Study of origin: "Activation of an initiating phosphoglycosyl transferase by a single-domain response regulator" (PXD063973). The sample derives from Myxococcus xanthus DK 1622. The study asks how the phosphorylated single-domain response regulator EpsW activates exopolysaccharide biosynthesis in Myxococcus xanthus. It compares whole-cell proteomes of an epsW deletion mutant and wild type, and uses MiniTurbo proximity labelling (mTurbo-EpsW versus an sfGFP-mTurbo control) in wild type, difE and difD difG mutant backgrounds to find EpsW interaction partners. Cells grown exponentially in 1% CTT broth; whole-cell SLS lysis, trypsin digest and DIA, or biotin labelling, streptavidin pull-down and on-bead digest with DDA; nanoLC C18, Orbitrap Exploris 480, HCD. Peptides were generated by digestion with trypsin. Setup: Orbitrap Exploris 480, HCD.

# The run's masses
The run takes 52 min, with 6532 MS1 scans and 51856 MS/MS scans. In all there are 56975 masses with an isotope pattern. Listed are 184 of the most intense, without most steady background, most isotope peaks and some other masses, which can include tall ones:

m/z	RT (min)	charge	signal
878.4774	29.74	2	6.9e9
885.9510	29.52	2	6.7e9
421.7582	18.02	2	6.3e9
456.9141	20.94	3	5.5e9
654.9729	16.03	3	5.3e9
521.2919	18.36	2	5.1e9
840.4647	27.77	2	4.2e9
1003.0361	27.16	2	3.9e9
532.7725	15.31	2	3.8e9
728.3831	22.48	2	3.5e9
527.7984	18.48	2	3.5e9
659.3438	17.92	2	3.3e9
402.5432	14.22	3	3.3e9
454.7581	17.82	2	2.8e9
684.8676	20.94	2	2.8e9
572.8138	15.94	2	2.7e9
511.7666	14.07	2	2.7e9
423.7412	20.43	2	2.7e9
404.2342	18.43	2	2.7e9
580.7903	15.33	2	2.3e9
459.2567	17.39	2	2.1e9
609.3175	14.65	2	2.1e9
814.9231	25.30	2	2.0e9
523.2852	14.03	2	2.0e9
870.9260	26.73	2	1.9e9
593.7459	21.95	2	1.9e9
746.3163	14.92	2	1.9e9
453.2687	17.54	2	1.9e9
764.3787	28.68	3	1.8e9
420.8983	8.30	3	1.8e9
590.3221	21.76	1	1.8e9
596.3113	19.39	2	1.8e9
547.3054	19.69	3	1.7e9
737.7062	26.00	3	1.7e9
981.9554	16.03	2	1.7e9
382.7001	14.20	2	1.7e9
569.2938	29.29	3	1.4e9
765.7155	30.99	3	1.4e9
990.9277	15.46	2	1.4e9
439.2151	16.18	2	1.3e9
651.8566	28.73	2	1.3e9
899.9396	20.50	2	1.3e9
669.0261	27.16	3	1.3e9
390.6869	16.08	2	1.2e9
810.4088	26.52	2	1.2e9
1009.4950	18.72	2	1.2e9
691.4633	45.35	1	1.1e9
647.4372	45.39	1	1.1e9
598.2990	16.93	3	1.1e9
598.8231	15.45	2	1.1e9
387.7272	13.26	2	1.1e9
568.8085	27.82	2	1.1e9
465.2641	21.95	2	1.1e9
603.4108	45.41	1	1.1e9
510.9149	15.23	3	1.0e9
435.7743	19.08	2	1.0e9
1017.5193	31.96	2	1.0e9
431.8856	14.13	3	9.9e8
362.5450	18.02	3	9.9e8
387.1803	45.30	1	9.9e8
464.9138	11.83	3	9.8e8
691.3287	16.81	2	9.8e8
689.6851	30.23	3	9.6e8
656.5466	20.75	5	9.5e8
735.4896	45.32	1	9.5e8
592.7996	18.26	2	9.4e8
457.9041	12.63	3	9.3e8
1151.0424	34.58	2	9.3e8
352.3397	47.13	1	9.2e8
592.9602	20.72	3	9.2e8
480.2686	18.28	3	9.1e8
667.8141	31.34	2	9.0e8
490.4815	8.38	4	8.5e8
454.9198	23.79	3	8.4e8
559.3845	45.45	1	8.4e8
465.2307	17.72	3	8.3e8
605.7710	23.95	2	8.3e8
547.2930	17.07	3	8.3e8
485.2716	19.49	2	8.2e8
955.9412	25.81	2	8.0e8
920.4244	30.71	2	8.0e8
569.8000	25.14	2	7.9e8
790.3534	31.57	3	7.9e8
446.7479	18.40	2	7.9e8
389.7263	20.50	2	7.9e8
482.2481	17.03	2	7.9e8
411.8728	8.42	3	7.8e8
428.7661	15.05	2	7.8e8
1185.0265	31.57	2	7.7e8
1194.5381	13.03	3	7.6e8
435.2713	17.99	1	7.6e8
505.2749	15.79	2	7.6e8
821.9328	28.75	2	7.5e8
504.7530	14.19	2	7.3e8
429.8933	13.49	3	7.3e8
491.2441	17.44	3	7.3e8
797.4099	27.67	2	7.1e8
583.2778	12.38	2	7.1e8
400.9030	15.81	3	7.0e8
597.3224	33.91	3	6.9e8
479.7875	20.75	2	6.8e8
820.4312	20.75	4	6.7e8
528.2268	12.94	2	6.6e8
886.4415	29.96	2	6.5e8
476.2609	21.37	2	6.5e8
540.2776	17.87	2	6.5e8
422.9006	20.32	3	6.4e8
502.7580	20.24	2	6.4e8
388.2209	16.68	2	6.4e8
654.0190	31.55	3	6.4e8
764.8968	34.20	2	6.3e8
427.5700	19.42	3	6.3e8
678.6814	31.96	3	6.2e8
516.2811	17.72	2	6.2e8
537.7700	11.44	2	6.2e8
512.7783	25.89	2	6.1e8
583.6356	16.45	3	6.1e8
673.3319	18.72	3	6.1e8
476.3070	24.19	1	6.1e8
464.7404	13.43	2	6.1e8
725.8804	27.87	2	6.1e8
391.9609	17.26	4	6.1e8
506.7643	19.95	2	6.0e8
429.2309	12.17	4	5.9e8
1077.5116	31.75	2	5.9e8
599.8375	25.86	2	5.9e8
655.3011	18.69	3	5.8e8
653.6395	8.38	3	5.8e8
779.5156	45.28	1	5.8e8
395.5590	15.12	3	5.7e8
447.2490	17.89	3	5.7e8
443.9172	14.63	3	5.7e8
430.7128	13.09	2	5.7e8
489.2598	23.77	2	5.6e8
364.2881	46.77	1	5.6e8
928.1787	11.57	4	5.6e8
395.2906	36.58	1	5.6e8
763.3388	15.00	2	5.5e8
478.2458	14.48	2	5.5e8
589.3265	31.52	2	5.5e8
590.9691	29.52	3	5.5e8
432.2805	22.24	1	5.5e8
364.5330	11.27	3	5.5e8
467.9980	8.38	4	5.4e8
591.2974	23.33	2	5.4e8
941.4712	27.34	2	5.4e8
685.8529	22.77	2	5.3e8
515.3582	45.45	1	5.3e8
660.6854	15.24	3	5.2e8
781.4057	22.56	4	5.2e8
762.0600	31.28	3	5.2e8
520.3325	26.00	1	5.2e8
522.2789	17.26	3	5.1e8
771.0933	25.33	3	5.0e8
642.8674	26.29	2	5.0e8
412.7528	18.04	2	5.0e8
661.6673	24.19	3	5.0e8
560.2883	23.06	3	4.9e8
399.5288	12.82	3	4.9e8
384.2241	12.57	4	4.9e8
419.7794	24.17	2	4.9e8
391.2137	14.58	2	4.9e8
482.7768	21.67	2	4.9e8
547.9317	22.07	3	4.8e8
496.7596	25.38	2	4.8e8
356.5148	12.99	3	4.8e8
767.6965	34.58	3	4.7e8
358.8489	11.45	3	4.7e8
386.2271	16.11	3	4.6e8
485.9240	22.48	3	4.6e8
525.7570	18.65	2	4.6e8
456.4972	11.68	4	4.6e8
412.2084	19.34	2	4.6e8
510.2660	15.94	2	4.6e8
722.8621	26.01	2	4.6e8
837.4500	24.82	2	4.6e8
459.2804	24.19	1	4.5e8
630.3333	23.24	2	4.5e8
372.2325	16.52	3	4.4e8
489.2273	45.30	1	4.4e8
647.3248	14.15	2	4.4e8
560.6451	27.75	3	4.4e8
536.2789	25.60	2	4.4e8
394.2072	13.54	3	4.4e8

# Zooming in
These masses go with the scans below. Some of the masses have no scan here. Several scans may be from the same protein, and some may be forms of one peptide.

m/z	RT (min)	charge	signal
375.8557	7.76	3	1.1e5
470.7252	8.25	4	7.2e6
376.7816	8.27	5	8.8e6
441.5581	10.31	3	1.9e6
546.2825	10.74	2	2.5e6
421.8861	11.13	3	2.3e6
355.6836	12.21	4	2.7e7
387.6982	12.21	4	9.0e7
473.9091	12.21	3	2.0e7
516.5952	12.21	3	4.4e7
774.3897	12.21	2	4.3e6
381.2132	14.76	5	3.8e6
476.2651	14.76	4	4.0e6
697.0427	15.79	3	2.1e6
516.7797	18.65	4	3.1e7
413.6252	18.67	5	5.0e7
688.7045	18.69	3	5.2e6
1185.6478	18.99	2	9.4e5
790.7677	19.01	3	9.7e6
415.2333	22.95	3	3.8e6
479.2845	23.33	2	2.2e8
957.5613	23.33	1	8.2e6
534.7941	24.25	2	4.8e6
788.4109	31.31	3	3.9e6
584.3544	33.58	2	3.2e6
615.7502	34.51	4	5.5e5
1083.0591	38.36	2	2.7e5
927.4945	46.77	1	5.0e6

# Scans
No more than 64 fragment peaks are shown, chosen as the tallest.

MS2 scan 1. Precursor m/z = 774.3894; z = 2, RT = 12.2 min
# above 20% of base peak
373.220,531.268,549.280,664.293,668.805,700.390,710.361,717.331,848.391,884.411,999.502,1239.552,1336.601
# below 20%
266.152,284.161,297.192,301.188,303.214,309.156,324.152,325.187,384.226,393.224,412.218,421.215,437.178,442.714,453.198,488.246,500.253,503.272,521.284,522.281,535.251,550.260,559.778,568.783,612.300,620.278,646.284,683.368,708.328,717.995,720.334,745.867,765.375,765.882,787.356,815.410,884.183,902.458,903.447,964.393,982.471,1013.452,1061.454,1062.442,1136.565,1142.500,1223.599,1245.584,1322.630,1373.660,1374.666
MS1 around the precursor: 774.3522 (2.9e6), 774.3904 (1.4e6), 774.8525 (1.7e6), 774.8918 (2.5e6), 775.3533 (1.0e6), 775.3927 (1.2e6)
Peptide: GAPVSHPSDPWNKR - 0.99
Protein: NADH-quinone oxidoreductase subunit I (nuoI, Q1D8T0)
Marked peaks:
700.390: y5
999.502: y8
710.361: y12^2+
848.391: b9
549.280: b6
531.268: b6-18
521.284: a6
612.300: y10^2+
1136.565: y9
1223.599: y10
568.783: y9^2+
765.882: prec-17^2+
765.375: prec-18^2+
902.458: y7
1374.666: b13 isotope
297.192: a4
284.161: PVS internal
1373.660: b13
559.778: y9-18^2+
325.187: b4
412.218: b5
500.253: y8^2+
982.471: y8-17
683.368: y5-17
266.152: PVS-18 internal
1245.584: b12
437.178: HPSD internal
384.226: a5
303.214: y2
815.410: y6
Probably mixed in: GGPPPEEPPSDDPTR, 2+, precursor 774.35. Ions: b4 309.156, y3 373.220, y4 488.246, b6 535.251, b7 664.293, y7 787.356, y8 884.411, y9 1013.452, y10 1142.500, y11 1239.552, y12 1336.601

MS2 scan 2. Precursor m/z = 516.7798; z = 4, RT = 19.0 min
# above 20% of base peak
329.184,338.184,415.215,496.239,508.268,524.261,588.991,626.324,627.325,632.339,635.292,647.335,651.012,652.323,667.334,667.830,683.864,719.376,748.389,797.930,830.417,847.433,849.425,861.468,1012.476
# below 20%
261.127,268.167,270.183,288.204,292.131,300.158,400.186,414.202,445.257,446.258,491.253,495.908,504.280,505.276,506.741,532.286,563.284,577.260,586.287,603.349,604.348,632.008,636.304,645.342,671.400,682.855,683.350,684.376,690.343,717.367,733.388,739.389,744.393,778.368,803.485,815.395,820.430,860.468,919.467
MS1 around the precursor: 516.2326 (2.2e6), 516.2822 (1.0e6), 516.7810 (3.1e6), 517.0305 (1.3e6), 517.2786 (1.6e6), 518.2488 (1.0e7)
Peptide: IGEGLVELKLPHGEHGGHGK - 0.99
Protein: NADH-quinone oxidoreductase subunit I (nuoI, Q1D8T0)
Marked peaks:
748.389: y14^2+
651.012: y19^3+
797.930: y15^2+
588.991: y17^3+
1012.476: y10
683.864: y13^2+
632.339: y18^3+ isotope
627.325: y12^2+
739.389: y14-18^2+
300.158: b3
506.741: y10^2+
532.286: y15^3+
778.368: y8
563.284: y11^2+
632.008: y18^3+
270.183: GLV internal

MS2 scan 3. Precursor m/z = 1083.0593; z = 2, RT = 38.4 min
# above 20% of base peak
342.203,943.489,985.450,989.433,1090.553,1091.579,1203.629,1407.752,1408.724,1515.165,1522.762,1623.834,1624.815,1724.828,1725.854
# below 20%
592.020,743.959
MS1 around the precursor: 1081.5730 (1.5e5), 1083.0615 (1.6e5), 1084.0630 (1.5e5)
Peptide: VELVTTDGFLFPNDVLTER - 0.90
Protein: Pantothenate kinase (coaA, Q1D9X8)
Marked peaks:
943.489: y8
1090.553: y9
1724.828: y15
342.203: b3
1407.752: y12
1522.762: y13
1203.629: y10

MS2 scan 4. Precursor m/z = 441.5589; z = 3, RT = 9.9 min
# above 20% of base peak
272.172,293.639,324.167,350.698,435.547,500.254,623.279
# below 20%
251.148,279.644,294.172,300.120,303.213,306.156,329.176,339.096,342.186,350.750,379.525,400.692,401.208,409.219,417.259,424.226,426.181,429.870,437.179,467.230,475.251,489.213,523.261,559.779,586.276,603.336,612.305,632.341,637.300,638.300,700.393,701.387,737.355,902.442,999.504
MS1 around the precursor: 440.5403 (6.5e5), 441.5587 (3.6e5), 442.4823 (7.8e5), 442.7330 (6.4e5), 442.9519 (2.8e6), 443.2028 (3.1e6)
Compared with scan 1, this peptide measures about 225.11 Da lighter. The peaks in common include that scan's y2, y5, y7, y8, y8^2+ and y10^2+. Shifted by that mass: that scan's b6 to 324.167 (b3 here), b9 to 623.279 (b6 here).
Peptide: VSHPSDPWNKR - 0.99
Protein: NADH-quinone oxidoreductase subunit I (nuoI, Q1D8T0)
Marked peaks:
350.698: y5^2+
500.254: y8^2+
623.279: b6
435.547: prec-18^3+
324.167: b3
603.336: y4
417.259: y3
700.393: y5
379.525: y9^3+
300.120: PSD internal
437.179: HPSD internal
306.156: b3-18
999.504: y8
902.442: y7
342.186: y5-17^2+
559.779: y9-18^2+
303.213: y2
612.305: y10^2+

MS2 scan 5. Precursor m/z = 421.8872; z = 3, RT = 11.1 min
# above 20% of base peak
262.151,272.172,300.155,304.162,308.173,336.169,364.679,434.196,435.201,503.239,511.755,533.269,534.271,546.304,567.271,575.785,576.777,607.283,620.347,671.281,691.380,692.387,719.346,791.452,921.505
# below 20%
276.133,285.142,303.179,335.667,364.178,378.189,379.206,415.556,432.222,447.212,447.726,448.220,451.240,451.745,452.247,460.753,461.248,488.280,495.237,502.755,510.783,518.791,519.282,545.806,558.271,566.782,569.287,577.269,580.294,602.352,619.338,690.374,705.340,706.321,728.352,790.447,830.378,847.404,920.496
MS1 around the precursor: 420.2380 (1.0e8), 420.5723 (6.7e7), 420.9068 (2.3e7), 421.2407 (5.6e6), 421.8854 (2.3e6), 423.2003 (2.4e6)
Peptide: LQQTAFRDER - 0.55
Protein: Pantothenate kinase (coaA, Q1D9X8), if the peptide is right
Marked peaks:
511.755: y8^2+
304.162: y2
575.785: y9^2+
567.271: y9-17^2+
503.239: y8-17^2+
447.726: y7^2+
502.755: y8-18^2+
448.220: QTAF internal
558.271: y4-17
705.340: y5-17
566.782: y9-18^2+

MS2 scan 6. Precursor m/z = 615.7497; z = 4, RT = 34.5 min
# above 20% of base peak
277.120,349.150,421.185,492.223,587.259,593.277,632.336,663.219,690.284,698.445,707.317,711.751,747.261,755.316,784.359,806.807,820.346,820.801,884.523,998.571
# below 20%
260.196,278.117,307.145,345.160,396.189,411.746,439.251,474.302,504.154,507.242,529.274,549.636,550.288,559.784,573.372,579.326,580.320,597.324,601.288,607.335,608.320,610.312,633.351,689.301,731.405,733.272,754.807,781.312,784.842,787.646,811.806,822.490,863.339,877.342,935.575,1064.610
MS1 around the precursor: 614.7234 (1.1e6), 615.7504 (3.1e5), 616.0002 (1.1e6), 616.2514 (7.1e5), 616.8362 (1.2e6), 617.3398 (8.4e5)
Peptide: not identified

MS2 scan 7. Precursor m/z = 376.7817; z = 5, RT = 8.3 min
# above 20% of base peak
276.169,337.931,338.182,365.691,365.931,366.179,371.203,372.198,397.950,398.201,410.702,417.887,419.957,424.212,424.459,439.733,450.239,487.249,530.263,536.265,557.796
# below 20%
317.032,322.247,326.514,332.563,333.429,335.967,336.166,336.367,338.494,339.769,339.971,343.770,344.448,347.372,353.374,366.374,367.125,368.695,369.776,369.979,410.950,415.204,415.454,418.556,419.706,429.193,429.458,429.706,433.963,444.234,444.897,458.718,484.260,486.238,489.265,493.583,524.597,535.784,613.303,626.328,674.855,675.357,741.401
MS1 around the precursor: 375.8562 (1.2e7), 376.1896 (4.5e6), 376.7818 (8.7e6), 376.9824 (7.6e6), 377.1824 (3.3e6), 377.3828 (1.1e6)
Peptide: EGSEEPHHVHKEAHTR - 0.99
Protein: NADH-quinone oxidoreductase subunit I (nuoI, Q1D8T0)
Marked peaks:
450.239: y11^3+
417.887: y10^3+
372.198: y9^3+
557.796: y9^2+
536.265: y13^3+
276.169: y2
439.733: y7^2+
371.203: y6^2+
613.303: y5
484.260: y4
741.401: y6
675.357: y11^2+ isotope
626.328: y10^2+
489.265: y8^2+
674.855: y11^2+
326.514: y8^3+

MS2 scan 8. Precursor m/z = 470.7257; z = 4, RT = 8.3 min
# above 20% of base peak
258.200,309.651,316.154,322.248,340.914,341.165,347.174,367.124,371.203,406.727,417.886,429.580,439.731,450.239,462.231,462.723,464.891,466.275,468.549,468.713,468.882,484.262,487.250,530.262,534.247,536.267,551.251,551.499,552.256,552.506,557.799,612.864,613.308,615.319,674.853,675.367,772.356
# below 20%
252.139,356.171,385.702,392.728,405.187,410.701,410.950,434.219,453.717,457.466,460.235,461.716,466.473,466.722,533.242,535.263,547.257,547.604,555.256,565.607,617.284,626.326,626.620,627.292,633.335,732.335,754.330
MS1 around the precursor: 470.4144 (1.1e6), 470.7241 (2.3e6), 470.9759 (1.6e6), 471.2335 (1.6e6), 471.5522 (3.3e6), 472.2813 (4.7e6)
Same neutral mass as scan 7, in a different charge state and at about the same time. Shared peaks include scan 7's y6^2+, y7^2+, y9^2+, y10^2+, y10^3+, y11^2+, y11^3+ and y13^3+.
Peptide: EGSEEPHHVHKEAHTR - 0.99
Protein: NADH-quinone oxidoreductase subunit I (nuoI, Q1D8T0)
Marked peaks:
450.239: y11^3+
557.799: y9^2+
417.886: y10^3+
613.308: y5
536.267: y13^3+
674.853: y11^2+
439.731: y7^2+
484.262: y4
371.203: y6^2+
466.722: prec-17^4+ isotope
626.326: y10^2+
466.473: prec-17^4+

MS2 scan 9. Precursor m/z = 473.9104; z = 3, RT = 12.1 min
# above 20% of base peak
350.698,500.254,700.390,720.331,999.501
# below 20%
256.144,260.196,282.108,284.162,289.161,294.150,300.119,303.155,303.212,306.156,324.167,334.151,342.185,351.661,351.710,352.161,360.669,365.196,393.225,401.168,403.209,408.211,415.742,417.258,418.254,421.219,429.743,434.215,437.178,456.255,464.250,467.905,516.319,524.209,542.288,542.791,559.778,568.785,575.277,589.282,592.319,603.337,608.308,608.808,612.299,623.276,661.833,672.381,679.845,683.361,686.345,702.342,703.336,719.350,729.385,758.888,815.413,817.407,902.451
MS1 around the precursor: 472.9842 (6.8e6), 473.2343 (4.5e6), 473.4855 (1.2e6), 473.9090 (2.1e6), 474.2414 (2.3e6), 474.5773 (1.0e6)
Compared with scan 4, this peptide measures about 97.05 Da heavier. Recurring here: that scan's y3, y4, y5, y5^2+, y7, y8, y8^2+ and y10^2+. Shifted by that mass: that scan's b3 to 421.219 (b4 here), b6 to 720.331 (b7 here).
Peptide: PVSHPSDPWNKR - 0.99
Protein: NADH-quinone oxidoreductase subunit I (nuoI, Q1D8T0)
Marked peaks:
350.698: y5^2+
700.390: y5
500.254: y8^2+
720.331: b7
999.501: y8
603.337: y4
417.258: y3
612.299: y10^2+
421.219: b4
360.669: b7^2+
661.833: y11^2+
393.225: a4
300.119: PSD internal
815.413: y6
902.451: y7
324.167: VSH internal
568.785: y9^2+
403.209: b4-18
303.155: b6^2+
467.905: prec-18^3+
294.150: b6-18^2+
303.212: y2
306.156: VSH-18 internal
559.778: y9-18^2+
437.178: HPSD internal
342.185: y5-17^2+
282.108: PSD-18 internal
351.661: b7-18^2+
408.211: y6^2+
683.361: y5-17
284.162: b3

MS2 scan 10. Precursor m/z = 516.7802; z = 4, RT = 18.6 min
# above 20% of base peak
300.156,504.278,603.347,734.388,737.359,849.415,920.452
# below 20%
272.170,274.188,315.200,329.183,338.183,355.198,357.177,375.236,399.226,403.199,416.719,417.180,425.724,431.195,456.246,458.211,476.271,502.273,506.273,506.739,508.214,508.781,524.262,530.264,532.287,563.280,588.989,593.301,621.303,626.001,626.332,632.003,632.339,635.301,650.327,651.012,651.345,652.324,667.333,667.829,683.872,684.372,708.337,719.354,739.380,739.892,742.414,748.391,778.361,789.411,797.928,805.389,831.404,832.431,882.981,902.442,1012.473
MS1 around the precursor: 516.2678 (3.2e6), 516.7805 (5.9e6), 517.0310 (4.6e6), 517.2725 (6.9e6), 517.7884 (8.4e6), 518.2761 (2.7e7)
The same precursor as scan 2 and at about the same time. Recurring here: that scan's y11^2+, y13^2+, y14^2+, y15^2+, y15^3+, y17^3+, y18^3+ and y19^3+.
Peptide: IGEGLVELKLPHGEHGGHGK - 0.99
Protein: NADH-quinone oxidoreductase subunit I (nuoI, Q1D8T0)
Marked peaks:
300.156: b3
651.345: y19^3+ isotope
651.012: y19^3+
797.928: y15^2+
789.411: y15-17^2+
748.391: y14^2+
1012.473: y10
588.989: y17^3+
329.183: a4
506.739: y10^2+
684.372: y13^2+ isotope
683.872: y13^2+
632.339: y18^3+ isotope
532.287: y15^3+
563.280: y11^2+
357.177: b4
882.981: y17^2+
778.361: y8
739.380: y14-18^2+
632.003: y18^3+
458.211: y9^2+
456.246: y13^3+
399.226: EGLV internal
Probably mixed in: VKGNLETPSLSMDR, 3+, precursor 516.27. Ions: y5 621.303, y6 708.337, b7 742.414, y7 805.389

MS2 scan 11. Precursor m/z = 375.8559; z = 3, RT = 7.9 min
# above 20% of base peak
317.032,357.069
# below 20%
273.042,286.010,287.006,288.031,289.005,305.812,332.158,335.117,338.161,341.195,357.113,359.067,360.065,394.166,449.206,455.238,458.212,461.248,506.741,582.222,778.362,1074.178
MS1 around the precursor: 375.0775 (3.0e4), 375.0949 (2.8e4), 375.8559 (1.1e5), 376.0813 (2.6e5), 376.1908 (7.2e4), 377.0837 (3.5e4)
Against scan 2, this peptide measures about 938.54 Da lighter. Recurring here: that scan's y8 and y10^2+. Shifted by that mass, divided by the ion's charge: scan 2's y19^3+ to 338.161 (y10^3+ here).
Peptide: LPHGEHGGHGK - 0.90
Protein: NADH-quinone oxidoreductase subunit I (nuoI, Q1D8T0)
Marked peaks:
458.212: y9^2+
338.161: y10^3+
506.741: y10^2+
778.362: y8
455.238: y5
305.812: y9^3+
449.206: y9-18^2+
341.195: y3

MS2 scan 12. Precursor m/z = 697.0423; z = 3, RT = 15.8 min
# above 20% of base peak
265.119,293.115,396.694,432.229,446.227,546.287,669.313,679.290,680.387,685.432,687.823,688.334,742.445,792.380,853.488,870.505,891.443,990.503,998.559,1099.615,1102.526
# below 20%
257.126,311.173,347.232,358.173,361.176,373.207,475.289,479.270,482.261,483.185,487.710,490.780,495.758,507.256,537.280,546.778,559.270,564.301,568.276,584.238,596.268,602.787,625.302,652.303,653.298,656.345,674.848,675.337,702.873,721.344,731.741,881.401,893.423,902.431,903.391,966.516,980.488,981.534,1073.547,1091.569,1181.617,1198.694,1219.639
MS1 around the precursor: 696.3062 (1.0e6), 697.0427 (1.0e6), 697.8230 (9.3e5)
Peptide: AGAQAGHQAVVTQQGPIQVTK - 0.99
Protein: NADH-quinone oxidoreductase subunit I (nuoI, Q1D8T0)
Marked peaks:
742.445: y7
891.443: b10
990.503: b11
853.488: y8-17
792.380: b9
870.505: y8
1099.615: y10
685.432: y6
546.287: b12^2+
446.227: b10^2+
396.694: b9^2+
998.559: y9
1073.547: b12-18
1091.569: b12
981.534: y9-17
475.289: y4
490.780: y9-18^2+
495.758: b11^2+
358.173: TQQ internal
347.232: y3
537.280: b12-18^2+
361.176: b8^2+
257.126: QQ internal
1219.639: b13
721.344: b8
1198.694: y11

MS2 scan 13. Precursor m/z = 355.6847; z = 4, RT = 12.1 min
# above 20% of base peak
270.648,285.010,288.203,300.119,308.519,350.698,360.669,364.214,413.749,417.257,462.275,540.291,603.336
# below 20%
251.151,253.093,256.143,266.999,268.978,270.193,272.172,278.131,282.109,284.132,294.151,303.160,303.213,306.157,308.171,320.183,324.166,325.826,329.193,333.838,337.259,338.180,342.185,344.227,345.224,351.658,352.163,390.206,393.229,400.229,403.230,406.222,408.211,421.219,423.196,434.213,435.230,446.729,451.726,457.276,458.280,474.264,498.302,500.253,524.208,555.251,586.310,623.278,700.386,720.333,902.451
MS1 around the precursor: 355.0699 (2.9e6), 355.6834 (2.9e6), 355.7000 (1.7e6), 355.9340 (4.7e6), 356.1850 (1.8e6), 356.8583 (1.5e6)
Same neutral mass as scan 9, at another charge and at about the same time. Recurring here: that scan's y2, y3, y4, y5, y5^2+, y6^2+, y7 and y8^2+.
Peptide: PVSHPSDPWNKR - 0.99
Protein: NADH-quinone oxidoreductase subunit I (nuoI, Q1D8T0)
Marked peaks:
350.698: y5^2+
417.257: y3
603.336: y4
360.669: b7^2+
300.119: PSD internal
700.386: y5
500.253: y8^2+
333.838: y8^3+
303.213: y2
421.219: b4
282.109: PSD-18 internal
400.229: y3-17
324.166: VSH internal
720.333: b7
451.726: y7^2+
294.151: b6-18^2+
342.185: y5-17^2+
306.157: VSH-18 internal
902.451: y7
408.211: y6^2+
586.310: y4-17

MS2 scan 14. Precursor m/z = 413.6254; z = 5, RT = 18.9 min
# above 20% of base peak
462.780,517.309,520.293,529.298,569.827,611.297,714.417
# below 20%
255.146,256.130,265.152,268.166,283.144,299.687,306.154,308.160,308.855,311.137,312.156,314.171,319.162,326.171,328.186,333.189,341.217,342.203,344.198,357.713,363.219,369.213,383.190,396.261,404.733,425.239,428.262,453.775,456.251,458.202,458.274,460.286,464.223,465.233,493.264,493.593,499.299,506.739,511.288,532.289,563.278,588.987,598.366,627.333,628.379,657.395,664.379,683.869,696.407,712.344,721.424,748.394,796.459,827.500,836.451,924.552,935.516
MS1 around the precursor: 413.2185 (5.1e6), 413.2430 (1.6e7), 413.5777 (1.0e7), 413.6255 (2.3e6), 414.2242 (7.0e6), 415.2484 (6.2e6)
The same neutral mass as scan 2, in a different charge state and at about the same time. Recurring here: that scan's y10^2+, y11^2+, y12^2+, y13^2+, y14^2+, y15^3+ and y17^3+.
Peptide: IGEGLVELKLPHGEHGGHGK - 0.90
Protein: NADH-quinone oxidoreductase subunit I (nuoI, Q1D8T0)
Marked peaks:
588.987: y17^3+
506.739: y10^2+
532.289: y15^3+
683.869: y13^2+
627.333: y12^2+
456.251: y13^3+
563.278: y11^2+
748.394: y14^2+
Probably mixed in: VVDPLGKPLDGK, 3+, precursor 413.24. Ions: b3 314.171, y3 319.162, y5 529.298, y6 657.395, y7 714.417, y8 827.500, y9 924.552

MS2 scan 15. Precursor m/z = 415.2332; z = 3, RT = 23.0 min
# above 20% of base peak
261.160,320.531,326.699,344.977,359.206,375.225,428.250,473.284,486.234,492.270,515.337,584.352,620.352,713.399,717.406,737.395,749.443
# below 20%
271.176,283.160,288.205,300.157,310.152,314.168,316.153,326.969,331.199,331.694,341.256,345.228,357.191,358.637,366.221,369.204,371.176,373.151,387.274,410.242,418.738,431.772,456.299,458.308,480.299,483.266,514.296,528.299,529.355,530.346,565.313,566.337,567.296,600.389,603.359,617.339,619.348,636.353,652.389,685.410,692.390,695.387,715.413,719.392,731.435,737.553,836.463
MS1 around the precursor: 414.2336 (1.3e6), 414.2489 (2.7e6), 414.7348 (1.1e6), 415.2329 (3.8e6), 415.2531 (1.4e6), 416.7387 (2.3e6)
Peptide: FLFVTAHPPSK - 0.99
Protein: Methyltransferase domain-containing protein (MXAN_6881, Q1CX77)
Marked peaks:
737.395: y7
428.250: y4
261.160: b2
492.270: y9^2+
836.463: y8
565.313: y5
418.738: y8^2+
369.204: y7^2+
331.199: y3
410.242: y4-18
636.353: y6
314.168: y3-17
283.160: y5^2+
483.266: y9-18^2+
719.392: y7-18
310.152: TAH internal

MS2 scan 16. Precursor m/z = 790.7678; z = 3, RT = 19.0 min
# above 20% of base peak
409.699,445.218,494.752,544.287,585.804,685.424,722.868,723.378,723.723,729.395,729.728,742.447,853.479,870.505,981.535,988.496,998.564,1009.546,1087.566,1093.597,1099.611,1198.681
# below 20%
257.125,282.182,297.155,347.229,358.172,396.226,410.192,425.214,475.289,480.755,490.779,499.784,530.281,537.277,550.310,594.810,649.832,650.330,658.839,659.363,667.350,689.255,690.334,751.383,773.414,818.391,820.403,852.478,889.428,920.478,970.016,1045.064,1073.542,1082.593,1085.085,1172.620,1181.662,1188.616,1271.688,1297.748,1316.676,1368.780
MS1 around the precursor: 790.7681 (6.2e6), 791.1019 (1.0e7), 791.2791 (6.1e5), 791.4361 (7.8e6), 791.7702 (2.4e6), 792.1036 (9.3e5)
Relative to scan 12, this peptide measures about 281.18 Da heavier. Recurring here: scan 12's y3, y4, y6, y7, y8, y9, y10 and y11. Shifted by that mass, divided by the ion's charge: scan 12's b9 to 1073.542 (b12 here), b9^2+ to 537.277 (b12^2+ here), b10 to 1172.620 (b13 here), b11 to 1271.688 (b14 here).
Peptide: ALPAGAQAGHQAVVTQQGPIQVTK - 0.99
Protein: NADH-quinone oxidoreductase subunit I (nuoI, Q1D8T0)
Marked peaks:
742.447: y7
1093.597: y22^2+
1099.611: y10
729.728: y22^3+ isotope
870.505: y8
1198.681: y11
685.424: y6
729.395: y22^3+
853.479: y8-17
1009.546: y20^2+
998.564: y9
981.535: y9-17
1172.620: b13
475.289: y4
1271.688: b14
347.229: y3
1045.064: y21^2+
550.310: y10^2+
358.172: TQQ internal
537.277: b12^2+
297.155: PAGA internal
1297.748: y12
282.182: b3
1368.780: y13
490.779: y9-18^2+
1073.542: b12
1085.085: y22-17^2+
425.214: PAGAQ internal
1082.593: y10-17
257.125: QQ internal
396.226: QGPI internal
1181.662: y11-17
499.784: y9^2+

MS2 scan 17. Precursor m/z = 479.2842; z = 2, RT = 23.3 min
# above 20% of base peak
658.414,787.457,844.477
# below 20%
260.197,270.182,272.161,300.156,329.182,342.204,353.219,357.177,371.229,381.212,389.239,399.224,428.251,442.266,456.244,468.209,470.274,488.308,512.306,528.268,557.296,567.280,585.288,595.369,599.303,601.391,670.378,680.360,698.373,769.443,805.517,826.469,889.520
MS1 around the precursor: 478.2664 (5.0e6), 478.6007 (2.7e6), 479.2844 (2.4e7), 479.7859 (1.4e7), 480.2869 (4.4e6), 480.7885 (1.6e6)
Peptide: IGEGLVELK - 0.99
Protein: NADH-quinone oxidoreductase subunit I (nuoI, Q1D8T0)
Marked peaks:
844.477: y8
658.414: y6
787.457: y7
260.197: y2
488.308: y4
389.239: y3
371.229: y3-18
300.156: b3
826.469: y8-18
357.177: b4
769.443: y7-18
698.373: b7
601.391: y5
399.224: EGLV internal
329.182: a4
670.378: a7
470.274: prec-18^2+
270.182: GLV internal
342.204: LVE internal
272.161: a3
680.360: b7-18

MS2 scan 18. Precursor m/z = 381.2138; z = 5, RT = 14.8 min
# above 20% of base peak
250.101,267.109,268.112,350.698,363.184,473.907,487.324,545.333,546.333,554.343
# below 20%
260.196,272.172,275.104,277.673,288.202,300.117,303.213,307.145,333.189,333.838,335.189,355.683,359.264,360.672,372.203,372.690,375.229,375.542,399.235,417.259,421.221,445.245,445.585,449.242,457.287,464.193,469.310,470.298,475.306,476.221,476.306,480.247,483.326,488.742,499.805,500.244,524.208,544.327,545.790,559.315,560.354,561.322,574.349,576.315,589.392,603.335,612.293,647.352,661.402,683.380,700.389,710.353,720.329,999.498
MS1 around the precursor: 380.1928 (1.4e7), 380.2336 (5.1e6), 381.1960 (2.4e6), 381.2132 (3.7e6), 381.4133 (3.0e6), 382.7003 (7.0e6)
Compared with scan 1, this peptide measures about 354.27 Da heavier. The peaks in common include that scan's y2, y5, y8, y8^2+, y10^2+ and y12^2+.
Peptide: LLKGAPVSHPSDPWNKR - 0.90
Protein: NADH-quinone oxidoreductase subunit I (nuoI, Q1D8T0)
Marked peaks:
350.698: y5^2+
473.907: y12^3+
500.244: y8^2+
417.259: y3
603.335: y4
700.389: y5
375.229: b8-17^2+
483.326: b5
710.353: y12^2+
333.838: y8^3+
999.498: y8
300.117: PSD internal
421.221: PVSH internal
303.213: y2
612.293: y10^2+

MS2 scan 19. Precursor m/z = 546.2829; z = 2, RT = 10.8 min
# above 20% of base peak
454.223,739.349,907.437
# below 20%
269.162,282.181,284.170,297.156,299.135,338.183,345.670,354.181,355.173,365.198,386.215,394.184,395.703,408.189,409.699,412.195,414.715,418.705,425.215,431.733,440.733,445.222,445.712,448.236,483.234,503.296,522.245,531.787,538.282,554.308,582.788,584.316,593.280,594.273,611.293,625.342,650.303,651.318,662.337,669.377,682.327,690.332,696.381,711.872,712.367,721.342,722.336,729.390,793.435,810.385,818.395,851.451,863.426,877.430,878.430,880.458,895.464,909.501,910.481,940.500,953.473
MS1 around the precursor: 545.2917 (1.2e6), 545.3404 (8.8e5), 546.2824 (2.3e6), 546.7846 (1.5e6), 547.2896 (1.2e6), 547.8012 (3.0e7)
Peptide: ALPAGAQAGHQA - 0.99
Protein: NADH-quinone oxidoreductase subunit I (nuoI, Q1D8T0)
Marked peaks:
454.223: y10^2+
739.349: y8
907.437: y10
810.385: y9
445.712: y10-17^2+
483.234: y5
297.156: PAGA internal
412.195: y4
611.293: y6
682.327: y7
425.215: PAGAQ internal
355.173: y3
394.184: y4-18
282.181: b3

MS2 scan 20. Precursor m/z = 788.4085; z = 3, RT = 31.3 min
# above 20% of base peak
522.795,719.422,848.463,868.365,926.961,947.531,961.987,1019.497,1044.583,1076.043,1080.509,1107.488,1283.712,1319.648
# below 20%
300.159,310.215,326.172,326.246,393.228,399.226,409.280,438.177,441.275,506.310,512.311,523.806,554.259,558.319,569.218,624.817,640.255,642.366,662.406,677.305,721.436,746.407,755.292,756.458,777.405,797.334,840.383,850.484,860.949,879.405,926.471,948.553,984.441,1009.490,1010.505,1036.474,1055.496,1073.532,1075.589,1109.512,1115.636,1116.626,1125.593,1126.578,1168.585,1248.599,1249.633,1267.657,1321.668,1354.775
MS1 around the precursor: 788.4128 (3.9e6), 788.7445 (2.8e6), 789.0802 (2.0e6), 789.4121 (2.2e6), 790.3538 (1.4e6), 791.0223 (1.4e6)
Peptide: LVLDAMGGDHAPAAPVEGGVLFAR - 0.99
Protein: Phosphate acyltransferase (plsX, Q1D339)
Marked peaks:
1076.043: y22^2+
848.463: y8
1283.712: y13
1044.583: y10
522.795: y10^2+
719.422: y7
1319.648: b14
1019.497: y21^2+
947.531: y9
1080.509: b11
961.987: y20^2+
926.471: y19^2+
860.949: y18^2+
662.406: y6
506.310: y4
326.172: PVE internal
1248.599: b13
1354.775: y14
1009.490: b10
300.159: LDA internal
1115.636: y11
393.228: y3
558.319: y11^2+
746.407: y15^2+
1125.593: y23^2+
441.275: b4
642.366: y13^2+
326.246: b3
399.226: VLDA internal
512.311: b5
624.817: b13^2+
1010.505: y21-18^2+

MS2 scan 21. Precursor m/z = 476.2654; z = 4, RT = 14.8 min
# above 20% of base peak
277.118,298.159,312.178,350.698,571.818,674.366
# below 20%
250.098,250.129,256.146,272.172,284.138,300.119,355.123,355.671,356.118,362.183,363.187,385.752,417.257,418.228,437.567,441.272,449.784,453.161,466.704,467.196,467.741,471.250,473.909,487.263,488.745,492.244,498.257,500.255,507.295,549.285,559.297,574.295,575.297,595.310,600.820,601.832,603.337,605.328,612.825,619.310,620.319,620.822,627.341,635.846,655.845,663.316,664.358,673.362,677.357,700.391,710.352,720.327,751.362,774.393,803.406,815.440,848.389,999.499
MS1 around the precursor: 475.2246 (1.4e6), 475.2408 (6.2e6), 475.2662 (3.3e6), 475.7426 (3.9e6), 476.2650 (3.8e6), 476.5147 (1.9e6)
Same neutral mass as scan 18, at another charge and at about the same time. Shared peaks include scan 18's y3, y4, y5, y5^2+, y8, y8^2+ and y12^3+.
Peptide: LLKGAPVSHPSDPWNKR - 0.90
Protein: NADH-quinone oxidoreductase subunit I (nuoI, Q1D8T0)
Marked peaks:
350.698: y5^2+
500.255: y8^2+
417.257: y3
601.832: b12^2+
700.391: y5
559.297: y15^3+
603.337: y4
473.909: y12^3+
999.499: y8
774.393: y14^2+

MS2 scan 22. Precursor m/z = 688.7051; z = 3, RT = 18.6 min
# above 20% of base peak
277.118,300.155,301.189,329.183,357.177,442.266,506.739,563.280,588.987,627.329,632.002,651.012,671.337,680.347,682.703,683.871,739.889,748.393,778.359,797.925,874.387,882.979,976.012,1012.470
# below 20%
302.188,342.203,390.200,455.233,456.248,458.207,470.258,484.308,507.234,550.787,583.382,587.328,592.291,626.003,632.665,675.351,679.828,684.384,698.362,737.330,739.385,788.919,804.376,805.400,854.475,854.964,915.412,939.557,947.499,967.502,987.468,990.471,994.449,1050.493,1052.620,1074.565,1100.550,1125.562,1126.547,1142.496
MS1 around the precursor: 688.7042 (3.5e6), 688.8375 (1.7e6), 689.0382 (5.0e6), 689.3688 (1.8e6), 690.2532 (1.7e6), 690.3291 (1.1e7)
The same neutral mass as scan 10, in a different charge state and at about the same time. Shared peaks include scan 10's y11^2+, y13^2+, y14^2+, y15^2+, y17^2+, y17^3+, y18^3+ and y19^3+.
Peptide: IGEGLVELKLPHGEHGGHGK - 0.99
Protein: NADH-quinone oxidoreductase subunit I (nuoI, Q1D8T0)
Marked peaks:
797.925: y15^2+
976.012: y19^2+
1012.470: y10
748.393: y14^2+
882.979: y17^2+
651.012: y19^3+
357.177: b4
632.002: y18^3+
683.871: y13^2+
682.703: prec-18^3+
442.266: a5
506.739: y10^2+
588.987: y17^3+
627.329: y12^2+
778.359: y8
739.889: y14-17^2+
329.183: a4
300.155: b3
563.280: y11^2+
947.499: y18^2+
739.385: y14-18^2+
939.557: b9
1125.562: y11
470.258: b5
854.475: y16^2+
788.919: y15-18^2+
967.502: y19-17^2+
342.203: LVE internal
592.291: y6
915.412: y9
698.362: b7
994.449: y10-18
675.351: y13-17^2+
455.233: y5
458.207: y9^2+
1052.620: b10
Probably mixed in: FELLHEDTSGTK, 2+, precursor 688.84. Ions: b2 277.118, b3 390.200, y7 737.330, y8 874.387, y9 987.468, y10 1100.550

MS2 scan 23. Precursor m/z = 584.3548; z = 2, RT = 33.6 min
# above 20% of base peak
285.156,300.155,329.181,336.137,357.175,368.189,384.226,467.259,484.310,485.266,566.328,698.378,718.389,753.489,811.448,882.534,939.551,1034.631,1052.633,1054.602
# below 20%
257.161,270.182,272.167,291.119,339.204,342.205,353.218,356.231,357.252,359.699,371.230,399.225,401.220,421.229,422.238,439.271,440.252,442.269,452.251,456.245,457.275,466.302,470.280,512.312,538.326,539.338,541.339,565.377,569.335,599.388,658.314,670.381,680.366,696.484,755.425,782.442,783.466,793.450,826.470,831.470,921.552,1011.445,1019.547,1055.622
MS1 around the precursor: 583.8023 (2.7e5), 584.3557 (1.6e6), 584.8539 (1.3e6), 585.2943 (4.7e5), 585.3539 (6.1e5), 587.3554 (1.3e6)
Compared with scan 17, the neutral mass is about 210.14 Da heavier. The peaks in common include scan 17's b3, b4 and b7. Shifted by that mass: scan 17's y3 to 599.388 (y5 here), y8 to 1054.602 (y10 here).
Peptide: IGEGLVELKLP - 0.99
Protein: NADH-quinone oxidoreductase subunit I (nuoI, Q1D8T0)
Marked peaks:
939.551: b9
1052.633: b10
357.175: b4
1054.602: y10
484.310: ELKL internal
811.448: b8
300.155: b3
329.181: a4
698.378: b7
1034.631: b10-18
680.366: b7-18
569.335: b6
371.230: ELK internal
270.182: GLV internal
399.225: EGLV internal
921.552: b9-18
670.381: a7
793.450: b8-18
357.252: y3
353.218: ELK-18 internal
452.251: b5-18
470.280: b9^2+
342.205: LVE internal
783.466: a8
541.339: a6
599.388: y5

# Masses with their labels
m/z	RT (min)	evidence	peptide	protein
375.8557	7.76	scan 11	LPHGEHGGHGK	nuoI
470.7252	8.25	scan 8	EGSEEPHHVHKEAHTR	nuoI
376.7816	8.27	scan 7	EGSEEPHHVHKEAHTR	nuoI
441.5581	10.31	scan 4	VSHPSDPWNKR	nuoI
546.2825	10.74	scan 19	ALPAGAQAGHQA	nuoI
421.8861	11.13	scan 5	LQQTAFRDER (uncertain)	coaA, if the peptide is right
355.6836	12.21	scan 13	PVSHPSDPWNKR	nuoI
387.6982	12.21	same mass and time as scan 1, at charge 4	GAPVSHPSDPWNKR	nuoI
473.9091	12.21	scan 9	PVSHPSDPWNKR	nuoI
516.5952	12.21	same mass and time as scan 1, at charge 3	GAPVSHPSDPWNKR	nuoI
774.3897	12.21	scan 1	GAPVSHPSDPWNKR	nuoI
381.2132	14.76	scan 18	LLKGAPVSHPSDPWNKR	nuoI
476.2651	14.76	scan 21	LLKGAPVSHPSDPWNKR	nuoI
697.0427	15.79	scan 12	AGAQAGHQAVVTQQGPIQVTK	nuoI
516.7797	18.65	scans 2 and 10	IGEGLVELKLPHGEHGGHGK	nuoI
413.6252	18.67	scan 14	IGEGLVELKLPHGEHGGHGK	nuoI
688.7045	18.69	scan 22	IGEGLVELKLPHGEHGGHGK	nuoI
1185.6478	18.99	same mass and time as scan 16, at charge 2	ALPAGAQAGHQAVVTQQGPIQVTK	nuoI
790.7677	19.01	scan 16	ALPAGAQAGHQAVVTQQGPIQVTK	nuoI
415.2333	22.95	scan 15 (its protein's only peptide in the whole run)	FLFVTAHPPSK	Methyltransferase domain-containing protein (Q1CX77) (rests on one peptide)
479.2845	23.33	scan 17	IGEGLVELK	nuoI
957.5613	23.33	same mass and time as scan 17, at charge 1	IGEGLVELK	nuoI
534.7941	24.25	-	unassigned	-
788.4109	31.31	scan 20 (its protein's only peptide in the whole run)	LVLDAMGGDHAPAAPVEGGVLFAR	plsX (rests on one peptide)
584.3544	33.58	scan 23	IGEGLVELKLP	nuoI
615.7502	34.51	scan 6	unassigned	-
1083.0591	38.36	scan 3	VELVTTDGFLFPNDVLTER	coaA
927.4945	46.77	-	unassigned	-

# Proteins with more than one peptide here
- Scans 1, 2, 4, 7, 8, 9, 10, 11, 12, 13, 14, 16, 17, 18, 19, 21, 22 and 23: 12 peptides of NADH-quinone oxidoreductase subunit I (nuoI, Q1D8T0). These scans cover residues 175-251 of its 254 residues.